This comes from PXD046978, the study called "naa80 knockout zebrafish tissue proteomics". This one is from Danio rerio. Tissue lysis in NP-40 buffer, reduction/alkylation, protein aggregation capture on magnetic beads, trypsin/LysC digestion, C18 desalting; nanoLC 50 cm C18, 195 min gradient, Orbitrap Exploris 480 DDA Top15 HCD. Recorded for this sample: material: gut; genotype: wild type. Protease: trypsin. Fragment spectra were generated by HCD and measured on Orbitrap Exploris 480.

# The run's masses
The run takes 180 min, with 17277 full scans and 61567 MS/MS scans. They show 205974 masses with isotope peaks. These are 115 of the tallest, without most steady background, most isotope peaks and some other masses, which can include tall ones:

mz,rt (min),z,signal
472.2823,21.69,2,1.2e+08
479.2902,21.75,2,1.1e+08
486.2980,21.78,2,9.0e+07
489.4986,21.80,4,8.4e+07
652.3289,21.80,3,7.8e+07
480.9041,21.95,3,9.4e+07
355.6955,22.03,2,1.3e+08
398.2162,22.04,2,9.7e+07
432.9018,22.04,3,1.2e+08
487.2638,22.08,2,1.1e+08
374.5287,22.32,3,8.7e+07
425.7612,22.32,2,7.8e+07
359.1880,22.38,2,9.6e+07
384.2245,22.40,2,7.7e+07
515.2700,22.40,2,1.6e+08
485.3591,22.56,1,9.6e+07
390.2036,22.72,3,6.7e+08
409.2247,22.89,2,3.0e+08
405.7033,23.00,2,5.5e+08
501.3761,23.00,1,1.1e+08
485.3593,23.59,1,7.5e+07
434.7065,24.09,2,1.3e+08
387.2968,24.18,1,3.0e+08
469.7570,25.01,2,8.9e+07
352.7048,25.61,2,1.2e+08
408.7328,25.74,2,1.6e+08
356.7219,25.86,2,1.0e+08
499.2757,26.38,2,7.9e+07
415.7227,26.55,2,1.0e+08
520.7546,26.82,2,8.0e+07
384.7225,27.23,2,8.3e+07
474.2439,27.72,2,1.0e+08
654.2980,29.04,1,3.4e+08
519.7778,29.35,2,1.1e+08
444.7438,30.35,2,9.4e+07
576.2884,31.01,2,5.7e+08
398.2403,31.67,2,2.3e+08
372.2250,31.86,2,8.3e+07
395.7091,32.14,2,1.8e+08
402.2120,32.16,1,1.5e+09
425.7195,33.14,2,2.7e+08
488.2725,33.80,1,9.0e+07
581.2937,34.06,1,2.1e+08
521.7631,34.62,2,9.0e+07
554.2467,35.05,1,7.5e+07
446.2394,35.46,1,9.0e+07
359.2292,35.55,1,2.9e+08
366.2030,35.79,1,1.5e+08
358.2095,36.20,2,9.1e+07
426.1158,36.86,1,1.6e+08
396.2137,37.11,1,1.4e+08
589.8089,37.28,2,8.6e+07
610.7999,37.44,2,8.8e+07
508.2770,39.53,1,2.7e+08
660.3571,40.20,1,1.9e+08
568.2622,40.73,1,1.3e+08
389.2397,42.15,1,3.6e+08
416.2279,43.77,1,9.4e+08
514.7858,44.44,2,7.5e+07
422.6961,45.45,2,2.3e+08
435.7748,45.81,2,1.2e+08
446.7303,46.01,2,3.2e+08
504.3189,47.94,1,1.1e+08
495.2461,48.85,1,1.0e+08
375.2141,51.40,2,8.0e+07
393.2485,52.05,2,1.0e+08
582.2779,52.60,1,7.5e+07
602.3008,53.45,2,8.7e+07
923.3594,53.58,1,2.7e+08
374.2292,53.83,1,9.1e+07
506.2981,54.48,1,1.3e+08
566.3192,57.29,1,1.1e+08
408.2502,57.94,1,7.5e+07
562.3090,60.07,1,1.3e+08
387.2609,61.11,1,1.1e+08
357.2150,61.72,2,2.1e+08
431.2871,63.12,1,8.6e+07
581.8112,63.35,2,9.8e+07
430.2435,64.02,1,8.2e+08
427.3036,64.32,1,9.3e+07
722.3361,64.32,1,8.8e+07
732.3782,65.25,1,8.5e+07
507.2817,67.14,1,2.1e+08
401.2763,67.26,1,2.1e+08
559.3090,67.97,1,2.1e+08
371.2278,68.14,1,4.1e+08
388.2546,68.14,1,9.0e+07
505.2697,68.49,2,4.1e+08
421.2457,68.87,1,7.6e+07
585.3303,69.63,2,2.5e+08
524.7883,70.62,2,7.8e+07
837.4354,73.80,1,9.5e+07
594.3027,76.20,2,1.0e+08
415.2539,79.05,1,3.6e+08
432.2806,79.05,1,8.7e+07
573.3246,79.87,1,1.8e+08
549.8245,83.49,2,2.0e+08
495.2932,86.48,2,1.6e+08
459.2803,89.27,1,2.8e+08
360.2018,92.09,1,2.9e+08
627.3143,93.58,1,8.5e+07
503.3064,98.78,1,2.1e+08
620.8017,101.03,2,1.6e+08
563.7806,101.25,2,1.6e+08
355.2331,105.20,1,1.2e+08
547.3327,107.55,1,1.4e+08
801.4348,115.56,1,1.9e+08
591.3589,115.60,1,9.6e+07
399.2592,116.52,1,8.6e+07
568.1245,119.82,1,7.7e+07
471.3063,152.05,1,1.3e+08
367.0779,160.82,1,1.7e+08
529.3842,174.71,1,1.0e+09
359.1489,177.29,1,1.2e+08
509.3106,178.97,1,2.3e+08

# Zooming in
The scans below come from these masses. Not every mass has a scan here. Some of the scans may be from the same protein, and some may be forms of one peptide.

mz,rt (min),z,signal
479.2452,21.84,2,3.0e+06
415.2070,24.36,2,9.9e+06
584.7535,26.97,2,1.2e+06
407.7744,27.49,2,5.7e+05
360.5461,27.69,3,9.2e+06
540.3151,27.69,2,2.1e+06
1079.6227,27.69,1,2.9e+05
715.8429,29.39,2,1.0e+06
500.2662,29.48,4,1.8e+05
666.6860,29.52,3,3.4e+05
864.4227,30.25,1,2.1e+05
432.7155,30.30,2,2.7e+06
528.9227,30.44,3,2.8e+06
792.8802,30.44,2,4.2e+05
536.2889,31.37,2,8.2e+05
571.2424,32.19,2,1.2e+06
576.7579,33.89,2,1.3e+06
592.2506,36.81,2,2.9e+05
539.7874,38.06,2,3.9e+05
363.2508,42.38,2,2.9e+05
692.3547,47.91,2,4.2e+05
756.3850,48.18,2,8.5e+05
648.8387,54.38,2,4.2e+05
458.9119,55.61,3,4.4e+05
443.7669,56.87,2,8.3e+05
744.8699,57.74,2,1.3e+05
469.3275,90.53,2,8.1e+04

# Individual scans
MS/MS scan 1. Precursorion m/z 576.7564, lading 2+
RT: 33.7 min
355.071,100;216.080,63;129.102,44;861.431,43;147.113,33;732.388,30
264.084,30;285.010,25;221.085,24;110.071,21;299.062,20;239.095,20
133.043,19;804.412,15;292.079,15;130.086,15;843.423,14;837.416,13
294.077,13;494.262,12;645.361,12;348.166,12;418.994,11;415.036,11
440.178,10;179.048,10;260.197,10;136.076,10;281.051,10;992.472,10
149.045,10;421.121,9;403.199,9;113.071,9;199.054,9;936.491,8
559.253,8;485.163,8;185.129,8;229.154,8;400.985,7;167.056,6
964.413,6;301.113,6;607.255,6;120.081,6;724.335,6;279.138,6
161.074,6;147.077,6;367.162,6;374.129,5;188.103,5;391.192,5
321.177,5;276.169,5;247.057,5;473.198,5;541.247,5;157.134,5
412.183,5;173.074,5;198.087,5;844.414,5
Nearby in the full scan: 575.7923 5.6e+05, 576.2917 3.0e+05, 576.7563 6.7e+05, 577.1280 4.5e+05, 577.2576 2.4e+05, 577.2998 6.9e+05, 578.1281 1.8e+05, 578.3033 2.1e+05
Assigned peaks:
y1 +K	147.113
y2 +L	260.197
y6	645.361
y7 +S	732.388
y8 +E	861.431
y9 +M	992.472
b2 +C(cam)M	292.079
b3 +E	421.121
y1-H2O	129.102
y1-NH3	130.086
y8-H2O	843.423
a1	133.043
a2	264.084
int SGND	374.129
Plausible peptides: {"C(cam)MESGNDVLK": "99%"}
Source protein: Gamma-interferon-inducible lysosomal thiol reductase (ifi30, Q5XJN2)

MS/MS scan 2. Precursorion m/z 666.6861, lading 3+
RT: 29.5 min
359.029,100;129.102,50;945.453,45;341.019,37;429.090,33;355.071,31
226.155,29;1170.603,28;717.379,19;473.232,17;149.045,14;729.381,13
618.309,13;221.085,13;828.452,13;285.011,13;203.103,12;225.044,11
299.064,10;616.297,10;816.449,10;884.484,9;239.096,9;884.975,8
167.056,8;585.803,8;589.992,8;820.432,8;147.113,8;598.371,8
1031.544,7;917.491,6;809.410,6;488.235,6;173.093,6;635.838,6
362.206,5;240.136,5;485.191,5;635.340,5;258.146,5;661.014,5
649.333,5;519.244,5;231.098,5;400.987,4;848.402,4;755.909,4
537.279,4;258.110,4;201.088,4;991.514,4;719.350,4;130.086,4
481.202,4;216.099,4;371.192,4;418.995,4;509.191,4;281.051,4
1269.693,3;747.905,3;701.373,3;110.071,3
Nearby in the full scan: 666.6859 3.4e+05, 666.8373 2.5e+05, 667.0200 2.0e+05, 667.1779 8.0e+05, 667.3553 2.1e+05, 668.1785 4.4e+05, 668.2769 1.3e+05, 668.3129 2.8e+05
Assigned peaks:
y1 +K	147.113
y3 +SQ	362.206
y6 +EEV	719.350
y7 +E	848.402
y8 +P	945.453
y8(2+)	473.232
y9(2+) +K	537.279
y10 +P	1170.603
y10(2+)	585.803
y11(2+) +V	635.340
y13(2+) +QI	755.909
y14(2+) +E	820.432
y15(2+) +K	884.484
y15(3+)	589.992
b2 +TE	231.098
b4 +KE	488.235
b5 +Q	616.297
b6 +I	729.381
b7 +V	828.452
y1-H2O	129.102
y1-NH3	130.086
y2-NH3	258.146
y3-NH3(2+)	173.093
a2	203.103
parent-NH3(3+)	661.014
int EQI	371.192
int PEEE	485.191
y11(2+) isotope	635.838
Plausible peptides: {"TEKEQIVPKPEEEVSQK": "99%"}
Source protein: Large ribosomal subunit protein uL22 (rpl17, Q7T1K0)

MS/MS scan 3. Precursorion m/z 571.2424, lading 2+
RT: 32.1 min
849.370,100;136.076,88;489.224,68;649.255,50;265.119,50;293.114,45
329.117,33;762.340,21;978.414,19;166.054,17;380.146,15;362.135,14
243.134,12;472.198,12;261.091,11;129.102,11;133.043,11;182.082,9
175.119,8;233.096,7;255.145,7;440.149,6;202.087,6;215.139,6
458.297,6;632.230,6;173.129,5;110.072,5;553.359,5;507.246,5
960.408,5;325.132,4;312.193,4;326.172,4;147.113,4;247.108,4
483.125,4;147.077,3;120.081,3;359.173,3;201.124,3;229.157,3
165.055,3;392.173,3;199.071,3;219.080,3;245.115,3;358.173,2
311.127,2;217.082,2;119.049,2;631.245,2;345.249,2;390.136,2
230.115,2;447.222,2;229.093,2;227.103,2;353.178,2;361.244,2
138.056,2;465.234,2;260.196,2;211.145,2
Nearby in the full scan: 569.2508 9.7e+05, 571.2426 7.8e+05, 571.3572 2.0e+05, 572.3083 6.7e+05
Assigned peaks:
y1 +R	175.119
y3 +GC(cam)	392.173
y4 +P	489.224
y4(2+)	245.115
y5 +C(cam)	649.255
y5(2+)	325.132
y6 +L	762.340
y7 +S	849.370
y8 +E	978.414
b2 +YE	293.114
b3 +S	380.146
y4-NH3	472.198
y5-NH3	632.230
y8-H2O	960.408
b3-H2O	362.135
a2	265.119
int SL-CO	173.129
int ES-H2O	199.071
int SL	201.124
int ES	217.082
imm(C(cam))	133.043
imm(Y)	136.076
Plausible peptides: {"YESLC(cam)PGC(cam)R": "99%"}
Source protein: Gamma-interferon-inducible lysosomal thiol reductase (ifi30, Q5XJN2)

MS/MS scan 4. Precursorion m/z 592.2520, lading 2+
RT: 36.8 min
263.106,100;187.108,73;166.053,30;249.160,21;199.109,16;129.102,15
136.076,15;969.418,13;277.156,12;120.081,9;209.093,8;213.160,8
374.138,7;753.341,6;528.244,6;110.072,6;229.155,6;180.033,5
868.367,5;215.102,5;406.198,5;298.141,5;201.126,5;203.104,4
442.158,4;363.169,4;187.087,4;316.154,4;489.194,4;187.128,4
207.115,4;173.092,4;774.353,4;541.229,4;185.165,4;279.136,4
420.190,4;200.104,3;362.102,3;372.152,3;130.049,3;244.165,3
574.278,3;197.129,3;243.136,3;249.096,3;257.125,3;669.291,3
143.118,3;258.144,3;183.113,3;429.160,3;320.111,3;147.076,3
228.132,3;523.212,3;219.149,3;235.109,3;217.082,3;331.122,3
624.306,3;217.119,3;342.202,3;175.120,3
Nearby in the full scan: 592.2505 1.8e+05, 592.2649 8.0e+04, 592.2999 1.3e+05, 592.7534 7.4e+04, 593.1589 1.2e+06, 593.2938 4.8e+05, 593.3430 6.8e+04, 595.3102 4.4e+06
Assigned peaks:
y1 +M(ox)	166.053
y2 +P	263.106
b2 +YA	235.109
b3 +Q	363.169
b4 +G	420.190
y2-CH4SO	199.109
y3-H2O	374.138
b8-H2O	774.353
a2	207.115
int AQG	257.125
int SVE-H2O	298.141
int SVE	316.154
int QGAD	372.152
imm(Y)	136.076
Plausible peptides: {"YAQGADSVEPM(ox)": "99%"}
Source protein: Protein argonaute-2 (ago2, A0A8M3AKD0)

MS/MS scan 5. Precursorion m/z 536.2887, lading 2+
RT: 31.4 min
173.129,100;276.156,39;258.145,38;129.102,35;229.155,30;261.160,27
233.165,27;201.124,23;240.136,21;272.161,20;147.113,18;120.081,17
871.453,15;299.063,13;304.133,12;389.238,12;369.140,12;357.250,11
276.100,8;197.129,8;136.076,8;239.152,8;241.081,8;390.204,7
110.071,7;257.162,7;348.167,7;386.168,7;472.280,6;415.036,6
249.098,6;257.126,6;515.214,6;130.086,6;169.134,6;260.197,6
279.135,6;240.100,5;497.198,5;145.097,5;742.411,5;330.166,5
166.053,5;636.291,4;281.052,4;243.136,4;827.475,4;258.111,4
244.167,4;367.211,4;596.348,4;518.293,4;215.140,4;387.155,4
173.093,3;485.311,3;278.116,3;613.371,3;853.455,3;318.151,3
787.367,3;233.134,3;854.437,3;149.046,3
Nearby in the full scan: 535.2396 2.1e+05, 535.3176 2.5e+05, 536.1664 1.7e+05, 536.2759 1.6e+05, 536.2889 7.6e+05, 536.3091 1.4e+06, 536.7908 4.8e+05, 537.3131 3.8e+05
Assigned peaks:
y2 +PL	229.155
y3 +K	357.250
y4 +Q	485.311
y5 +Q	613.371
y6 +E	742.411
y7 +E	871.453
b2 +SI	201.124
b3 +E	330.166
y5-NH3	596.348
a2	173.129
int EEQ-H2O	369.140
int EQQ	386.168
int EEQ	387.155
int EEQQ	515.214
Plausible peptides: {"SIEEQQKPL": "99%"}
Source protein: Protein argonaute-2 (ago2, A0A8M3AKD0)

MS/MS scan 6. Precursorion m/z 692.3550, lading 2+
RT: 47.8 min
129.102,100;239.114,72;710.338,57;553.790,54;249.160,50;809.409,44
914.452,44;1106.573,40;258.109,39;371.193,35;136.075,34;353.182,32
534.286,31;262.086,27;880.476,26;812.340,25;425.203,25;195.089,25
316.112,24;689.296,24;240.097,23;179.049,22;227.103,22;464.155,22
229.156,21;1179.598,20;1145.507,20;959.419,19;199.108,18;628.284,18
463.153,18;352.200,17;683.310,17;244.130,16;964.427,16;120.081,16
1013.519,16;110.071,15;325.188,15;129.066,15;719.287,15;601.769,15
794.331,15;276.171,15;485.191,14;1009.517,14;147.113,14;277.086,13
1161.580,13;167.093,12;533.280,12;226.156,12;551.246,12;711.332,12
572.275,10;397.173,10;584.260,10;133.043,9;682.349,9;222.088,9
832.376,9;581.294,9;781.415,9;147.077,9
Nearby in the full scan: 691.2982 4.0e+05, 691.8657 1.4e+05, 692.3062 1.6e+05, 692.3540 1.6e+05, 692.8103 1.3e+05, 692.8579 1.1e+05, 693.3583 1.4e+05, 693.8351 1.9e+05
Assigned peaks:
y6	689.296
y8 +PK	914.452
y9 +V	1013.519
b2 +EQ	258.109
b3 +I	371.193
b10	1179.598
b2-H2O	240.097
b3-H2O	353.182
b10-H2O	1161.580
b10-H2O(2+)	581.294
Plausible peptides: {"EQIVPKPEEEVS": "85%", "none of these": "15%"}
Source protein: Large ribosomal subunit protein uL22 (rpl17, Q7T1K0)

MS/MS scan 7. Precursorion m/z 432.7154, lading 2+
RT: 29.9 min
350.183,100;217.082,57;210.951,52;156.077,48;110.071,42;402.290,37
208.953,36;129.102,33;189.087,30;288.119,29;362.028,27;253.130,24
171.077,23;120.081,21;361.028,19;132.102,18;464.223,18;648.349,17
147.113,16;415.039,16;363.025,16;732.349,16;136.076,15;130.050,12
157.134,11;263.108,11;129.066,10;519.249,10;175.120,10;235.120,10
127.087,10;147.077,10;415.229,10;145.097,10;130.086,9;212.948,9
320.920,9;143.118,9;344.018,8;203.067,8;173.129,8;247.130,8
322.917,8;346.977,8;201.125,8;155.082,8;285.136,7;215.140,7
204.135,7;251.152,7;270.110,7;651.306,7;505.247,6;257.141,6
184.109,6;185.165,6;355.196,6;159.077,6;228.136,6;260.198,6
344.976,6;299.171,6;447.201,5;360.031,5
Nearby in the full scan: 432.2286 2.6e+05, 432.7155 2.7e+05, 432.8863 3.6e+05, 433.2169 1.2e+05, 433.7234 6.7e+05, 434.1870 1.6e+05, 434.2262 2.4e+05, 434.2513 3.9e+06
Assigned peaks:
y1 +H	156.077
y2 +P	253.130
y3 +P	350.183
y4 +N	464.223
y6 +AL	648.349
b2 +TD	217.082
b3 +A	288.119
y2-H2O	235.120
y4-NH3	447.201
b3-H2O	270.110
a2	189.087
int ALN	299.171
imm(H)	110.071
Plausible peptides: {"TDALNPPH": "99%"}
Source protein: Gamma-interferon-inducible lysosomal thiol reductase (ifi30, Q5XJN2)

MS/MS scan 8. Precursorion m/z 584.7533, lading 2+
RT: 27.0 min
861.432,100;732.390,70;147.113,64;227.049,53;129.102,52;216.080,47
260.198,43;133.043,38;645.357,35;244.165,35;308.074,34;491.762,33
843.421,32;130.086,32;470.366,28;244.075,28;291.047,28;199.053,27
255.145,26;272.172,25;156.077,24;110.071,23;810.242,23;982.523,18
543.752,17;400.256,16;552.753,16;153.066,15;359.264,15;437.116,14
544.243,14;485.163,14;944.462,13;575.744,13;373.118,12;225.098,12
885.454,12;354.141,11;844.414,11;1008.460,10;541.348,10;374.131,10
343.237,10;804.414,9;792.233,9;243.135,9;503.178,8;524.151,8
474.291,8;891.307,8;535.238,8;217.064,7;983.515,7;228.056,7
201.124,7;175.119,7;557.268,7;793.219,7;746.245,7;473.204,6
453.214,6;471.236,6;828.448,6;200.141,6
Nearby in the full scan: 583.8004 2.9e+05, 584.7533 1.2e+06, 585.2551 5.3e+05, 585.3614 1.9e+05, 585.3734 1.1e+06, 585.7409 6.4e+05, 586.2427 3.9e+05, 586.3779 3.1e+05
Relative to scan 1, the neutral mass is about 15.99 Da heavier. Shared peaks include that scan's y1, y2, y6, y7 and y8. Shifted by that mass: that scan's b2 to 308.074, b3 to 437.116, y9 to 1008.460.
Assigned peaks:
y1 +K	147.113
y2 +L	260.198
y3 +V	359.264
y4 +D	474.291
y6 +GN	645.357
y7 +S	732.390
y8 +E	861.432
y9 +M(ox)	1008.460
b2 +C(cam)M(ox)	308.074
b3 +E	437.116
b4 +S	524.151
b7 +GND	810.242
y1-H2O	129.102
y1-NH3	130.086
y8-H2O	843.421
y8-NH3	844.414
b2-CH4SO	244.075
b3-CH4SO	373.118
b7-CH4SO	746.245
b7-H2O	792.233
b7-NH3	793.219
b8-H2O	891.307
a1	133.043
parent-CH4SO(2+)	552.753
parent-H2O(2+)	575.744
int SGND	374.131
Plausible peptides: {"C(cam)M(ox)ESGNDVLK": "99%"}
Source protein: Gamma-interferon-inducible lysosomal thiol reductase (ifi30, Q5XJN2)

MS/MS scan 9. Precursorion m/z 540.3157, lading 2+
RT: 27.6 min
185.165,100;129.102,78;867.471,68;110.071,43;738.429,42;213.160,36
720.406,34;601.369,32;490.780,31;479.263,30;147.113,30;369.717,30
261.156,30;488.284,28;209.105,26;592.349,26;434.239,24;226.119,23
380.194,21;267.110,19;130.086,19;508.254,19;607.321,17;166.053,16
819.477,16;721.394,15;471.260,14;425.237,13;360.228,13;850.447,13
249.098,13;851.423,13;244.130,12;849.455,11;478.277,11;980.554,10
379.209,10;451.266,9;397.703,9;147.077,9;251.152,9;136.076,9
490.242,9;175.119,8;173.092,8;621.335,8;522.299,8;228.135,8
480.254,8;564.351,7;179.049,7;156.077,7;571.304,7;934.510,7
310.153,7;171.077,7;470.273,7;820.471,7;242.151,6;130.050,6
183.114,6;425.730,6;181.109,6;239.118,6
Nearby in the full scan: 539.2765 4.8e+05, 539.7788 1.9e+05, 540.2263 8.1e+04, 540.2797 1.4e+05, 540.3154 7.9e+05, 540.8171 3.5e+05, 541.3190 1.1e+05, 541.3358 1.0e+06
Assigned peaks:
y1 +K	147.113
y2 +N	261.156
y3 +V	360.228
y4 +Q	488.284
y5 +I	601.369
y6 +H	738.429
y6(2+)	369.717
y7 +E	867.471
y7(2+)	434.239
y8 +I	980.554
y8(2+)	490.780
b2 +VI	213.160
b4 +EH	479.263
b5 +I	592.349
b6 +Q	720.406
b7 +V	819.477
y1-H2O	129.102
y1-NH3	130.086
y2-NH3	244.130
y4-H2O	470.273
y4-NH3	471.260
y6-NH3	721.394
y7-H2O	849.455
y7-NH3	850.447
y7-H2O(2+)	425.237
y7-NH3(2+)	425.730
a2	185.165
a4	451.266
a5	564.351
int QV	228.135
int IQ	242.151
int EH-H2O	249.098
int HI	251.152
int EH	267.110
int HIQ	379.209
int IEH	380.194
int HIQV	478.277
int EHIQ	508.254
imm(H)	110.071
Plausible peptides: {"VIEHIQVNK": "99%"}
Source protein: Large ribosomal subunit protein uL22 (rpl17, Q7T1K0)

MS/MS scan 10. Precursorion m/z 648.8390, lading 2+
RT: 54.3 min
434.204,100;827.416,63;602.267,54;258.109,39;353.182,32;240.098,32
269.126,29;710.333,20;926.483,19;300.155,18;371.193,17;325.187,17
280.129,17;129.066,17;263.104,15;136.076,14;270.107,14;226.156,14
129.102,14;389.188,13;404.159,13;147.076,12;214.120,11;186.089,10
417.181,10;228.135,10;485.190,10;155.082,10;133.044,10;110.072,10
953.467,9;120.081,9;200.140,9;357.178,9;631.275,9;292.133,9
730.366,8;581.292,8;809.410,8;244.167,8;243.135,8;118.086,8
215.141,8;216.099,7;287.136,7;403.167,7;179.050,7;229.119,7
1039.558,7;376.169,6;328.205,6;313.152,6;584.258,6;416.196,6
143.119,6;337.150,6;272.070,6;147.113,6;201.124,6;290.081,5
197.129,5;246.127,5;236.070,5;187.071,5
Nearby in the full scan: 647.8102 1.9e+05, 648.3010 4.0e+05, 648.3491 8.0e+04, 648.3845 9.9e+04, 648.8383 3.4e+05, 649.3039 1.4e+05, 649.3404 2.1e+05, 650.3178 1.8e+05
Relative to scan 6, this peptide measures about 87.03 Da lighter. The peaks in common include scan 6's b2 and b3. Shifted by that mass: that scan's y6 to 602.267 (y5 here), y8 to 827.416 (y7 here), y9 to 926.483 (y8 here).
Assigned peaks:
y1 +V	118.086
y3 +EE	376.169
y5 +PE	602.267
y6 +K	730.366
y7 +P	827.416
y8 +V	926.483
b2 +EQ	258.109
b3 +I	371.193
y2-H2O	229.119
y5-H2O	584.258
y7-H2O	809.410
b2-H2O	240.098
b3-H2O	353.182
b10-H2O(2+)	581.292
int PEEE	485.190
int PKPEEE	710.333
Plausible peptides: {"EQIVPKPEEEV": "99%"}
Source protein: Large ribosomal subunit protein uL22 (rpl17, Q7T1K0)

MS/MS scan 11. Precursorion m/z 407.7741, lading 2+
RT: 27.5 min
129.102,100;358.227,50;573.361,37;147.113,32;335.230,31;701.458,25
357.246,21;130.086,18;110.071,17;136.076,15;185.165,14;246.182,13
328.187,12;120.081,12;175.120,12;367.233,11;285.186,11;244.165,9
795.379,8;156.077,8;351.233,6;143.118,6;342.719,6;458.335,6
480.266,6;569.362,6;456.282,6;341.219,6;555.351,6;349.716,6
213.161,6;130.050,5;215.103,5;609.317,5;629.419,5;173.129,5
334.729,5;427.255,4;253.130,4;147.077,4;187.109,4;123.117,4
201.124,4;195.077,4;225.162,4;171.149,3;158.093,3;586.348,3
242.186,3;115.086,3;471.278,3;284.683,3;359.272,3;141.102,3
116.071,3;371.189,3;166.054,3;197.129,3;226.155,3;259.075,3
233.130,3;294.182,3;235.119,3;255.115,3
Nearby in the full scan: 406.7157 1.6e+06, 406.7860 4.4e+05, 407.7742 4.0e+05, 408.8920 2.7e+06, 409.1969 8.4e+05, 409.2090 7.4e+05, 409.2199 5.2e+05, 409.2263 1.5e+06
Assigned peaks:
y1 +K	147.113
y2 +V	246.182
y3 +I	359.272
y4 +V	458.335
y5 +D	573.361
y6 +K	701.458
y6(2+)	351.233
b2 +LK	242.186
b4 +DV	456.282
b5 +I	569.362
b5(2+)	285.186
y1-H2O	129.102
y1-NH3	130.086
y5-H2O	555.351
y6-NH3(2+)	342.719
b2-NH3	225.162
int DVI	328.187
int DVIV	427.255
Plausible peptides: {"LKDVIVK": "99%"}
Source protein: Large ribosomal subunit protein uL22 (rpl17, Q7T1K0)

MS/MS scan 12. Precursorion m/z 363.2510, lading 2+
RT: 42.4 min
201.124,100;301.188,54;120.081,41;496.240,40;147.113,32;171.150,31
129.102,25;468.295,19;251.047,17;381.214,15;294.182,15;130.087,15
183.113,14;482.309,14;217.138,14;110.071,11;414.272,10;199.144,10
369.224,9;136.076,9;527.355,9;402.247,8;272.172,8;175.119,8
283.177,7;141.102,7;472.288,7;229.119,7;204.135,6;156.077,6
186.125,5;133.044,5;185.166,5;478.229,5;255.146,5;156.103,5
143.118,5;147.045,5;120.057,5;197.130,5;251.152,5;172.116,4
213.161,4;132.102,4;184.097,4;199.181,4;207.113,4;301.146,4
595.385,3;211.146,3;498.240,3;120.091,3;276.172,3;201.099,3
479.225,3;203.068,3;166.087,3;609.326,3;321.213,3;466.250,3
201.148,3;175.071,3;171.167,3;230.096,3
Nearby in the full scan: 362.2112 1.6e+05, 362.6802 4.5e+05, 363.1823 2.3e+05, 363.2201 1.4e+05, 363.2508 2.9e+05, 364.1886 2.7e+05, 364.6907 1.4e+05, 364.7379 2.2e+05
Assigned peaks:
y1 +K	147.113
y2 +G	204.135
y3 +P	301.188
y4 +L	414.272
y5 +I	527.355
b2 +VV	199.144
y1-H2O	129.102
y1-NH3	130.087
y2-H2O	186.125
y3-H2O	283.177
a2	171.150
Plausible peptides: {"VVILPGK": "98%"}
Source protein: Protein argonaute-2 (ago2, A0A8M3AKD0)

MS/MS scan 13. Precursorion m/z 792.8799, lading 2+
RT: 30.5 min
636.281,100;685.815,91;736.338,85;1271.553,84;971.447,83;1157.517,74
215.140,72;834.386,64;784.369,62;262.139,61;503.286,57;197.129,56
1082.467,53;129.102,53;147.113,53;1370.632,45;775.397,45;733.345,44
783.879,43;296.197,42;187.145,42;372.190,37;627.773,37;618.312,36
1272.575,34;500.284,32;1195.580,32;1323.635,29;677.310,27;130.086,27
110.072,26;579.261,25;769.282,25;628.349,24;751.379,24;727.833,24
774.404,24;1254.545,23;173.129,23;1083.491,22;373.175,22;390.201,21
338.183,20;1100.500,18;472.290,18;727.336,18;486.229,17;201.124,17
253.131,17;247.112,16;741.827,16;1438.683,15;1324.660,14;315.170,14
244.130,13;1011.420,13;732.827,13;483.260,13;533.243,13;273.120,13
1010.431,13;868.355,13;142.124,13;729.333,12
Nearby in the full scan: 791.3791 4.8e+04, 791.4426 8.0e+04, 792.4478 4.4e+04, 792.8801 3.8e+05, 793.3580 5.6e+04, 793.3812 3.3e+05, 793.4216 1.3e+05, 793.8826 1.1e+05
Assigned peaks:
y1 +K	147.113
y2 +D	262.139
y3 +Q	390.201
y4 +L	503.286
y5 +D	618.312
y6 +D	733.345
y7 +T	834.386
y8 +H	971.447
y8(2+)	486.229
y9 +E	1100.500
y10 +G	1157.517
y10(2+)	579.261
y11 +N	1271.553
y11(2+)	636.281
y12 +V	1370.632
y12(2+)	685.815
y13(2+) +T	736.338
b2 +IT	215.140
b7	751.379
b10 +TDD	1082.467
b11 +L	1195.580
b12 +Q	1323.635
y1-H2O	129.102
y1-NH3	130.086
y2-H2O	244.130
y3-H2O	372.190
y3-NH3	373.175
y11-NH3	1254.545
y11-NH3(2+)	627.773
y12-NH3(2+)	677.310
y13-H2O(2+)	727.336
y13-NH3(2+)	727.833
b2-H2O	197.129
b3-H2O	296.197
a2	187.145
parent-H2O(2+)	783.879
parent-NH3(2+)	784.369
int TV-CO	173.129
int TV	201.124
int TVN	315.170
imm(H)	110.072
Plausible peptides: {"ITVNGEHTDDLQDK": "99%"}
Source protein: Gamma-interferon-inducible lysosomal thiol reductase (ifi30, Q5XJN2)

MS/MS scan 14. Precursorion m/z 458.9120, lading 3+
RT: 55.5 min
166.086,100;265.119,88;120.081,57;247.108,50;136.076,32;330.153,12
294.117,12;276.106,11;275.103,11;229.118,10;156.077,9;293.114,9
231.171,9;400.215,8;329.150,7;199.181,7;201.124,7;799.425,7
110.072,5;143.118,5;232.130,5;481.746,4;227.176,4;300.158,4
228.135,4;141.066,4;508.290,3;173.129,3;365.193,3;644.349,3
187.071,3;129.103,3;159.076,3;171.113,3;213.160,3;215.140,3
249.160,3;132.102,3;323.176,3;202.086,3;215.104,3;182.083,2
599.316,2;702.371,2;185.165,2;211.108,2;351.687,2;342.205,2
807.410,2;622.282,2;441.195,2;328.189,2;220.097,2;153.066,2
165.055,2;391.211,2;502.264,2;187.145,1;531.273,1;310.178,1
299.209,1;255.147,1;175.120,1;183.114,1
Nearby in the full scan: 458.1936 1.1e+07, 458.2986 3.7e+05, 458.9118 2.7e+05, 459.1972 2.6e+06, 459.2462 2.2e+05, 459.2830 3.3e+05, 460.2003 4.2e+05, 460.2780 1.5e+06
Assigned peaks:
y1 +H	156.077
y2 +V	255.147
y5 +GPV	508.290
y6(2+) +H	323.176
y7 +G	702.371
y7(2+)	351.687
y8 +P	799.425
y8(2+)	400.215
y9(2+) +Y	481.746
b2 +AD	187.071
b3 +L	300.158
a2	159.076
imm(H)	110.072
imm(Y)	136.076
Plausible peptides: {"ADLIYPGHGPVVH": "95%"}
Source protein: Endoribonuclease LACTB2 (lactb2, Q6NYF0)

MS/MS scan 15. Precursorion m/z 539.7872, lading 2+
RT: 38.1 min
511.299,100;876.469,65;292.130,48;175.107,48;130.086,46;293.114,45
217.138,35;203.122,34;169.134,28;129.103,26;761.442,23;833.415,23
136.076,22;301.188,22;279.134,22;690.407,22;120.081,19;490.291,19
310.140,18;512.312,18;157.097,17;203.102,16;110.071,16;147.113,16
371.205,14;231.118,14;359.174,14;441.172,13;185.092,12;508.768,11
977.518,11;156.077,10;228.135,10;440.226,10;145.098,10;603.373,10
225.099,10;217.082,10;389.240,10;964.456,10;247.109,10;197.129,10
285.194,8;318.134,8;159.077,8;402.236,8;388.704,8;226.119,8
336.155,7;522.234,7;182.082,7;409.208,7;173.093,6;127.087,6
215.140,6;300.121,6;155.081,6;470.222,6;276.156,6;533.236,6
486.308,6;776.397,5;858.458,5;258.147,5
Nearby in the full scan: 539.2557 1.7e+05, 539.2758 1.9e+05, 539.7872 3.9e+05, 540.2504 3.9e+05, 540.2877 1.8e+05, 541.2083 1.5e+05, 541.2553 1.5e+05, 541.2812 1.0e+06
Assigned peaks:
y1 +K	147.113
y2 +E	276.156
y3 +L	389.240
y4 +T	490.291
y5 +L	603.373
y6 +S	690.407
y7 +A	761.442
y8 +D	876.469
y9 +T	977.518
b2 +TT	203.102
b3 +D	318.134
y1-H2O	129.103
y1-NH3	130.086
y2-H2O	258.147
y8-H2O	858.458
b2-H2O	185.092
b3-H2O	300.121
a2	175.107
Plausible peptides: {"TTDASLTLEK": "99%"}
Source protein: Single-stranded DNA-binding protein, mitochondrial (ssbp1, B8A5I7)

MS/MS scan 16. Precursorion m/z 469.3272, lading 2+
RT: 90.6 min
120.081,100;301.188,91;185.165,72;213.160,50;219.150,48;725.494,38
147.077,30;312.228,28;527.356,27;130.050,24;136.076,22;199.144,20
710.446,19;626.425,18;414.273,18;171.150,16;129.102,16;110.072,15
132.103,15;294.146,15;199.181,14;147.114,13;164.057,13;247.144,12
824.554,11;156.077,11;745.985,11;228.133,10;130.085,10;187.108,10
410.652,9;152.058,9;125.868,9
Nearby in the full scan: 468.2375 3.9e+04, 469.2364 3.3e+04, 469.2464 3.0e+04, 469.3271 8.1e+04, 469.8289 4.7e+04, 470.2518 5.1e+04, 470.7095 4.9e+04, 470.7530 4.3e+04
Relative to scan 12, this peptide measures about 212.15 Da heavier. Shared peaks include that scan's y1, y3, y4 and y5.
Assigned peaks:
y1 +K	147.114
y3 +PG	301.188
y4 +L	414.273
y5 +I	527.356
y6 +V	626.425
y7 +V	725.494
b2 +LV	213.160
b3 +V	312.228
y1-H2O	129.102
y1-NH3	130.085
y2-NH3	187.108
a2	185.165
int VV-CO	171.150
int VV	199.144
Plausible peptides: {"LVVVILPGK": "99%"}
Source protein: Protein argonaute-2 (ago2, A0A8M3AKD0)

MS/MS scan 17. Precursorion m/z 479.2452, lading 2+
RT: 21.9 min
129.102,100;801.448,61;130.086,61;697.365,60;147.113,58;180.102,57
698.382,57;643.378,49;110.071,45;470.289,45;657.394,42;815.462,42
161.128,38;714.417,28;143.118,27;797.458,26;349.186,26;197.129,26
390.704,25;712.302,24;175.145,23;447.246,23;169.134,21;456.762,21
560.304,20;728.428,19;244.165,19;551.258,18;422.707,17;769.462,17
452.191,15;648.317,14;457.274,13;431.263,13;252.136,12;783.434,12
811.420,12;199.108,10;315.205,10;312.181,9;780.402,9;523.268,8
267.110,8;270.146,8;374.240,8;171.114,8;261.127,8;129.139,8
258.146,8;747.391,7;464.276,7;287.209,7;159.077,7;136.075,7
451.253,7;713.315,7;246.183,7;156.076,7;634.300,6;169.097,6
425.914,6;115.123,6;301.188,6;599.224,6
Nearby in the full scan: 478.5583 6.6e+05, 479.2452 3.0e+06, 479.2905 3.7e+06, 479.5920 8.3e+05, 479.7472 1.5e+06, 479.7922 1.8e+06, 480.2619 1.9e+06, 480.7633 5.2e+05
Assigned peaks:
y1 +K	147.113
y2 +V	246.183
y4 +NA	431.263
y5 +E	560.304
y6 +H	697.365
y6(2+)	349.186
y7(2+) +M(ox)	422.707
b2 +LM(ox)	261.127
y1-H2O	129.102
y1-NH3	130.086
y7-CH4SO	780.402
y7-CH4SO(2+)	390.704
b2-CH4SO	197.129
parent-CH4SO(2+)	447.246
int HENA	452.191
imm(H)	110.071
Plausible peptides: {"LM(ox)HENAVK": "99%"}
Source protein: Gamma-interferon-inducible lysosomal thiol reductase (ifi30, Q5XJN2)

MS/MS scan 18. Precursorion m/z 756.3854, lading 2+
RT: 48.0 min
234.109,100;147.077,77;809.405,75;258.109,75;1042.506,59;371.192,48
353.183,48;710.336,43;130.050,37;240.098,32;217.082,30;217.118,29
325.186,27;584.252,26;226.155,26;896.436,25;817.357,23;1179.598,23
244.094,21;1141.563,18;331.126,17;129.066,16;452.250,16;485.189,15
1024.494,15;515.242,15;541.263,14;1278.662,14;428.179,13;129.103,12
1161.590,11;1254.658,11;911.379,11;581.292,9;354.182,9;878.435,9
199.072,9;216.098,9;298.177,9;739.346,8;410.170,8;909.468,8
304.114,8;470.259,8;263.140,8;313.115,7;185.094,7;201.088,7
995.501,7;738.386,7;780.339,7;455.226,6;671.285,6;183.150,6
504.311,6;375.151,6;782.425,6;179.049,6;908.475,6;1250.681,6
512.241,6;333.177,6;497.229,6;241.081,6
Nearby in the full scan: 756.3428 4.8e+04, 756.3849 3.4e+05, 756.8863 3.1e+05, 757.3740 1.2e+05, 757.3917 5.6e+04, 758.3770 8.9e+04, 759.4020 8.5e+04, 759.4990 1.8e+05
Relative to scan 6, this peptide measures about 128.06 Da heavier. Shared peaks include scan 6's b2, b3 and b10. Shifted by that mass: scan 6's y6 to 817.357 (y7 here), y8 to 1042.506 (y9 here).
Assigned peaks:
y1 +Q	147.077
y2 +S	234.109
y3 +V	333.177
y7	817.357
y9 +PK	1042.506
y11 +IV	1254.658
b2 +EQ	258.109
b3 +I	371.192
b4 +V	470.259
b10	1179.598
b11 +V	1278.662
y1-H2O	129.066
y1-NH3	130.050
y2-H2O	216.098
y2-NH3	217.082
y9-H2O	1024.494
b2-H2O	240.098
b2-NH3	241.081
b3-H2O	353.183
b4-H2O	452.250
b10-H2O	1161.590
b10-H2O(2+)	581.292
int PK	226.155
int PEEE	485.189
int PEEEVS	671.285
int PKPEEE	710.336
Plausible peptides: {"EQIVPKPEEEVSQ": "99%"}
Source protein: Large ribosomal subunit protein uL22 (rpl17, Q7T1K0)

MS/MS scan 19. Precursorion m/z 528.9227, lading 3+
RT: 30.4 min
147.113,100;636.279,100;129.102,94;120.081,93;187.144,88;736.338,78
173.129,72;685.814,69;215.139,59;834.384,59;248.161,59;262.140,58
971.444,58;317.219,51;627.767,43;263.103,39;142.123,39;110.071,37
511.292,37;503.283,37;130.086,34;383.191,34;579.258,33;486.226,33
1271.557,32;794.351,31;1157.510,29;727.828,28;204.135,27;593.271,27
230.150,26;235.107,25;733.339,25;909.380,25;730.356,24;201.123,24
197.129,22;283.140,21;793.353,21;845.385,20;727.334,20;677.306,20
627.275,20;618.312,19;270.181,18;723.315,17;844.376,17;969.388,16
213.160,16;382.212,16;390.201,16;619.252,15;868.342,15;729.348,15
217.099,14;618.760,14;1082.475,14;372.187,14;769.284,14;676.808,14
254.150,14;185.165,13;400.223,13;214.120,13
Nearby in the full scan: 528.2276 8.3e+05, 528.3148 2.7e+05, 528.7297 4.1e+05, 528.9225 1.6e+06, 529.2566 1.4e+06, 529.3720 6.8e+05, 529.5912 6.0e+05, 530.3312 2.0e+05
Same neutral mass as scan 13, at another charge and at about the same time. The peaks in common include that scan's y8, y8(2+), y10, y10(2+), y11, y11(2+), y12(2+) and y13(2+).
Assigned peaks:
y1 +K	147.113
y2 +D	262.140
y3 +Q	390.201
y4 +L	503.283
y5 +D	618.312
y6 +D	733.339
y7 +T	834.384
y8 +H	971.444
y8(2+)	486.226
y10 +GE	1157.510
y10(2+)	579.258
y11 +N	1271.557
y11(2+)	636.279
y12(2+) +V	685.814
y13(2+) +T	736.338
b2 +IT	215.139
b10	1082.475
y1-H2O	129.102
y1-NH3	130.086
y3-H2O	372.187
y11-H2O(2+)	627.275
y11-NH3(2+)	627.767
y12-H2O(2+)	676.808
y12-NH3(2+)	677.306
y13-H2O(2+)	727.334
y13-NH3(2+)	727.828
b2-H2O	197.129
a2	187.144
int TV-CO	173.129
int TV	201.123
int VN	214.120
imm(H)	110.071
Plausible peptides: {"ITVNGEHTDDLQDK": "99%"}
Source protein: Gamma-interferon-inducible lysosomal thiol reductase (ifi30, Q5XJN2)

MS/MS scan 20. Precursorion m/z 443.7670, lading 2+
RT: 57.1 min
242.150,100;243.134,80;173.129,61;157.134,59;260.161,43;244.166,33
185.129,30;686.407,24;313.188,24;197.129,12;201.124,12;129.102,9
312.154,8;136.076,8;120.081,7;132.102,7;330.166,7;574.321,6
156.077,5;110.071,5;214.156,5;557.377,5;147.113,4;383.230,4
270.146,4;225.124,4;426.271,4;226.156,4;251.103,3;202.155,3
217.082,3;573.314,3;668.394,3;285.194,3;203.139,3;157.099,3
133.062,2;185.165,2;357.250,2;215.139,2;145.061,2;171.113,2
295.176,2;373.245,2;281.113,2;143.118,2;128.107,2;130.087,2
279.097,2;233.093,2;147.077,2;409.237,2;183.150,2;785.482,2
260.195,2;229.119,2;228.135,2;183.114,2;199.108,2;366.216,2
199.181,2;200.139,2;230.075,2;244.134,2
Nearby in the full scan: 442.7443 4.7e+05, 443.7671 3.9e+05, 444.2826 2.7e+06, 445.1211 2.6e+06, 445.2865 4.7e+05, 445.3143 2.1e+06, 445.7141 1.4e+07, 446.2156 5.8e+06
Assigned peaks:
y1 +K	147.113
y2 +P	244.166
y3 +L	357.250
y6 +ESL	686.407
y7 +V	785.482
b2 +TV	201.124
b3 +E	330.166
y1-H2O	129.102
y1-NH3	130.087
y2-H2O	226.156
y6-H2O	668.394
b2-H2O	183.114
b3-H2O	312.154
a2	173.129
Plausible peptides: {"TVESLLPK": "85%", "none of these": "15%"}
Source protein: Surfactant protein Bb (sftpbb, B8JK19)

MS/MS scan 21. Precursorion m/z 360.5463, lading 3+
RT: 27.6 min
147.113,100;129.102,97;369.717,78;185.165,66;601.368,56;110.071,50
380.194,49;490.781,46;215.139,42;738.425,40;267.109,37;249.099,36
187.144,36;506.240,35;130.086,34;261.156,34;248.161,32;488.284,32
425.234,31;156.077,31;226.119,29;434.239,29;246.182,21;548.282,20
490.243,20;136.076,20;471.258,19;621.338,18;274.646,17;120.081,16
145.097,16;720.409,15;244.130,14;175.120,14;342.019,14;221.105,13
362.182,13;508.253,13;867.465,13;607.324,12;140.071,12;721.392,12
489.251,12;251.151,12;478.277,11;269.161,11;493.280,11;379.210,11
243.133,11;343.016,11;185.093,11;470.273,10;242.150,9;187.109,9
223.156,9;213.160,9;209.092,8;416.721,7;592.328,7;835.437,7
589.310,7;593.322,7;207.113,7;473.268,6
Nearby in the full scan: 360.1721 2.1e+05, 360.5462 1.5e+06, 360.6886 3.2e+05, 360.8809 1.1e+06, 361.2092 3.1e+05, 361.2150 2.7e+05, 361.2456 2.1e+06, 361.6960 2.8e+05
The same neutral mass as scan 9, in a different charge state and at about the same time. Recurring here: scan 9's y2, y4, y5, y6, y6(2+), y7, y7(2+) and y8(2+).
Assigned peaks:
y1 +K	147.113
y2 +N	261.156
y4 +QV	488.284
y5 +I	601.368
y6 +H	738.425
y6(2+)	369.717
y7 +E	867.465
y7(2+)	434.239
y8(2+) +I	490.781
b2 +VI	213.160
b6	720.409
y1-H2O	129.102
y1-NH3	130.086
y2-NH3	244.130
y4-H2O	470.273
y4-NH3	471.258
y7-H2O(2+)	425.234
a2	185.165
int IE-CO	215.139
int HI-CO	223.156
int IQ	242.150
int IE	243.133
int EH-H2O	249.099
int HI	251.151
int EH	267.109
int IEH-H2O	362.182
int HIQ	379.210
int IEH	380.194
int HIQV	478.277
int IEHI	493.280
int EHIQ	508.253
imm(H)	110.071
Plausible peptides: {"VIEHIQVNK": "99%"}
Source protein: Large ribosomal subunit protein uL22 (rpl17, Q7T1K0)

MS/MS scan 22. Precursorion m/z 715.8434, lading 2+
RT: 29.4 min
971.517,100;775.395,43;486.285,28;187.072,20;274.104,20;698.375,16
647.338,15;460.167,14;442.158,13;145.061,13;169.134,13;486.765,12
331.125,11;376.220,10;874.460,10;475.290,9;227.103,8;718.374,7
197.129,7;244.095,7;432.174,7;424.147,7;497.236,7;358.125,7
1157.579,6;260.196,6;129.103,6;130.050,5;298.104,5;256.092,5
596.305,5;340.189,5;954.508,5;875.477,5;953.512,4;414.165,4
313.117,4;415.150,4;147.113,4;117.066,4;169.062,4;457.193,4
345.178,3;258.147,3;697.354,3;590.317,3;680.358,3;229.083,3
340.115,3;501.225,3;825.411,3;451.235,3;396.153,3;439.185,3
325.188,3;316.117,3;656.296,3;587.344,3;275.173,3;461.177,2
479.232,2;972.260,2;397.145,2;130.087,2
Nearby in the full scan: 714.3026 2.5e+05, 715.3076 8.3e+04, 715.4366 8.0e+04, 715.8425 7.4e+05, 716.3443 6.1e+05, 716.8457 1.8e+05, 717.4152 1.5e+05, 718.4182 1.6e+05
Assigned peaks:
y1 +K	147.113
y2 +Q	275.173
y3 +T	376.220
y4 +V	475.290
y5 +D	590.317
y6 +G	647.338
y7 +A	718.374
y8 +G	775.395
y9 +V	874.460
y10 +P	971.517
y12 +GE	1157.579
b2 +SG	145.061
b3 +E	274.104
b4 +G	331.125
b5 +E	460.167
b7 +PV	656.296
y1-H2O	129.103
y1-NH3	130.087
y2-NH3	258.147
y10-H2O	953.512
b3-H2O	256.092
b4-H2O	313.117
b5-H2O	442.158
a2	117.066
a5	432.174
int GE-H2O	169.062
int PV-CO	169.134
int GE	187.072
int PV	197.129
int EP	227.103
int GEG	244.095
int EGE-H2O	298.104
int EGE	316.117
int PVGA	325.188
int PVGAGD	497.236
y10-H2O isotope	954.508
Plausible peptides: {"SGEGEPVGAGDVTQK": "99%"}
Source protein: Single-stranded DNA-binding protein, mitochondrial (ssbp1, B8A5I7)

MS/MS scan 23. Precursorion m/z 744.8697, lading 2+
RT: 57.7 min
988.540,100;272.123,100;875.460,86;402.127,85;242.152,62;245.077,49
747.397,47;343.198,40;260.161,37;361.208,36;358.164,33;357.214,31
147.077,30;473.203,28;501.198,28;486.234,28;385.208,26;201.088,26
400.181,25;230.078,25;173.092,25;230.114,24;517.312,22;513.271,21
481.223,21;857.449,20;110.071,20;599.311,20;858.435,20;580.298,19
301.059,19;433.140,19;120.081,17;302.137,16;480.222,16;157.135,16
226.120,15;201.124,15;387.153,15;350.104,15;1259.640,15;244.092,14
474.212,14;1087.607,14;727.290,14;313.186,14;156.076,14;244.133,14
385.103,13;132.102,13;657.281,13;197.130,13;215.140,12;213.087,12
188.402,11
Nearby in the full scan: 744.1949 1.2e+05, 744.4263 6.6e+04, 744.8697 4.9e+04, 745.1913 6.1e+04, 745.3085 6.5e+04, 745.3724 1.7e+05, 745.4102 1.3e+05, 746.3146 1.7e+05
Assigned peaks:
y5	517.312
y7 +TE	747.397
y8 +Q	875.460
y9 +I	988.540
y10 +V	1087.607
y12 +GD	1259.640
b2 +ND	230.078
b4 +GD	402.127
b5 +V	501.198
y8-H2O	857.449
y8-NH3	858.435
b4-NH3	385.103
a5	473.203
int GAT	230.114
int GDV	272.123
int IQT	343.198
int GDVI	385.208
int DGDV	387.153
Plausible peptides: {"NDGDVIQTEGATLR": "90%"}
Source protein: Endoribonuclease LACTB2 (lactb2, Q6NYF0)

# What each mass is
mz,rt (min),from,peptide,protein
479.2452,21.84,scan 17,LM(ox)HENAVK,ifi30
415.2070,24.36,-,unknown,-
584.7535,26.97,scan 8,C(cam)M(ox)ESGNDVLK,ifi30
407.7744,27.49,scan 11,LKDVIVK,rpl17
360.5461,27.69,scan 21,VIEHIQVNK,rpl17
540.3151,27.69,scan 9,VIEHIQVNK,rpl17
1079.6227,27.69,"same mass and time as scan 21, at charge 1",VIEHIQVNK,rpl17
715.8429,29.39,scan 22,SGEGEPVGAGDVTQK,ssbp1
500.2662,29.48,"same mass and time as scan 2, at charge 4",TEKEQIVPKPEEEVSQK,rpl17
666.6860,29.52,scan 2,TEKEQIVPKPEEEVSQK,rpl17
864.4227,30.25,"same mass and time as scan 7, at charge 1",TDALNPPH,ifi30
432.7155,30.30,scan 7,TDALNPPH,ifi30
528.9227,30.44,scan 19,ITVNGEHTDDLQDK,ifi30
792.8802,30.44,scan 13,ITVNGEHTDDLQDK,ifi30
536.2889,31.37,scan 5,SIEEQQKPL,ago2
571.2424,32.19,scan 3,YESLC(cam)PGC(cam)R,ifi30
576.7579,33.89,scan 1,C(cam)MESGNDVLK,ifi30
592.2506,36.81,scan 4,YAQGADSVEPM(ox),ago2
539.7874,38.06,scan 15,TTDASLTLEK,ssbp1
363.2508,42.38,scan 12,VVILPGK,ago2
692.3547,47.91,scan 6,EQIVPKPEEEVS,rpl17
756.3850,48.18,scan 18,EQIVPKPEEEVSQ,rpl17
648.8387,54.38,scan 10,EQIVPKPEEEV,rpl17
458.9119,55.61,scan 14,ADLIYPGHGPVVH,lactb2
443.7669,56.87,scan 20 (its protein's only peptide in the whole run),TVESLLPK,sftpbb (rests on one peptide)
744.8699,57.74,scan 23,NDGDVIQTEGATLR,lactb2
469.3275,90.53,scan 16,LVVVILPGK,ago2

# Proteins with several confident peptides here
- Scans 1, 3, 7, 8, 13, 17 and 19: 5 peptides of Gamma-interferon-inducible lysosomal thiol reductase (ifi30, Q5XJN2). These scans cover residues 68-76, 147-156, 186-201 and 207-220 of its 255 residues.
- Scans 2, 6, 9, 10, 11, 18 and 21: 6 peptides of Large ribosomal subunit protein uL22 (rpl17, Q7T1K0). These scans cover residues 48-54, 113-121 and 151-167 of its 184 residues.
- Scans 4, 5, 12 and 16: 4 peptides of Protein argonaute-2 (ago2, A0A8M3AKD0). These scans cover residues 256-264, 533-543 and 556-564 of its 898 residues.
- Scans 14 and 23: 2 peptides of Endoribonuclease LACTB2 (lactb2, Q6NYF0). These scans cover residues 125-138 and 192-204 of its 289 residues.
- Scans 15 and 22: 2 peptides of Single-stranded DNA-binding protein, mitochondrial (ssbp1, B8A5I7). These scans cover residues 18-27 and 66-80 of its 146 residues.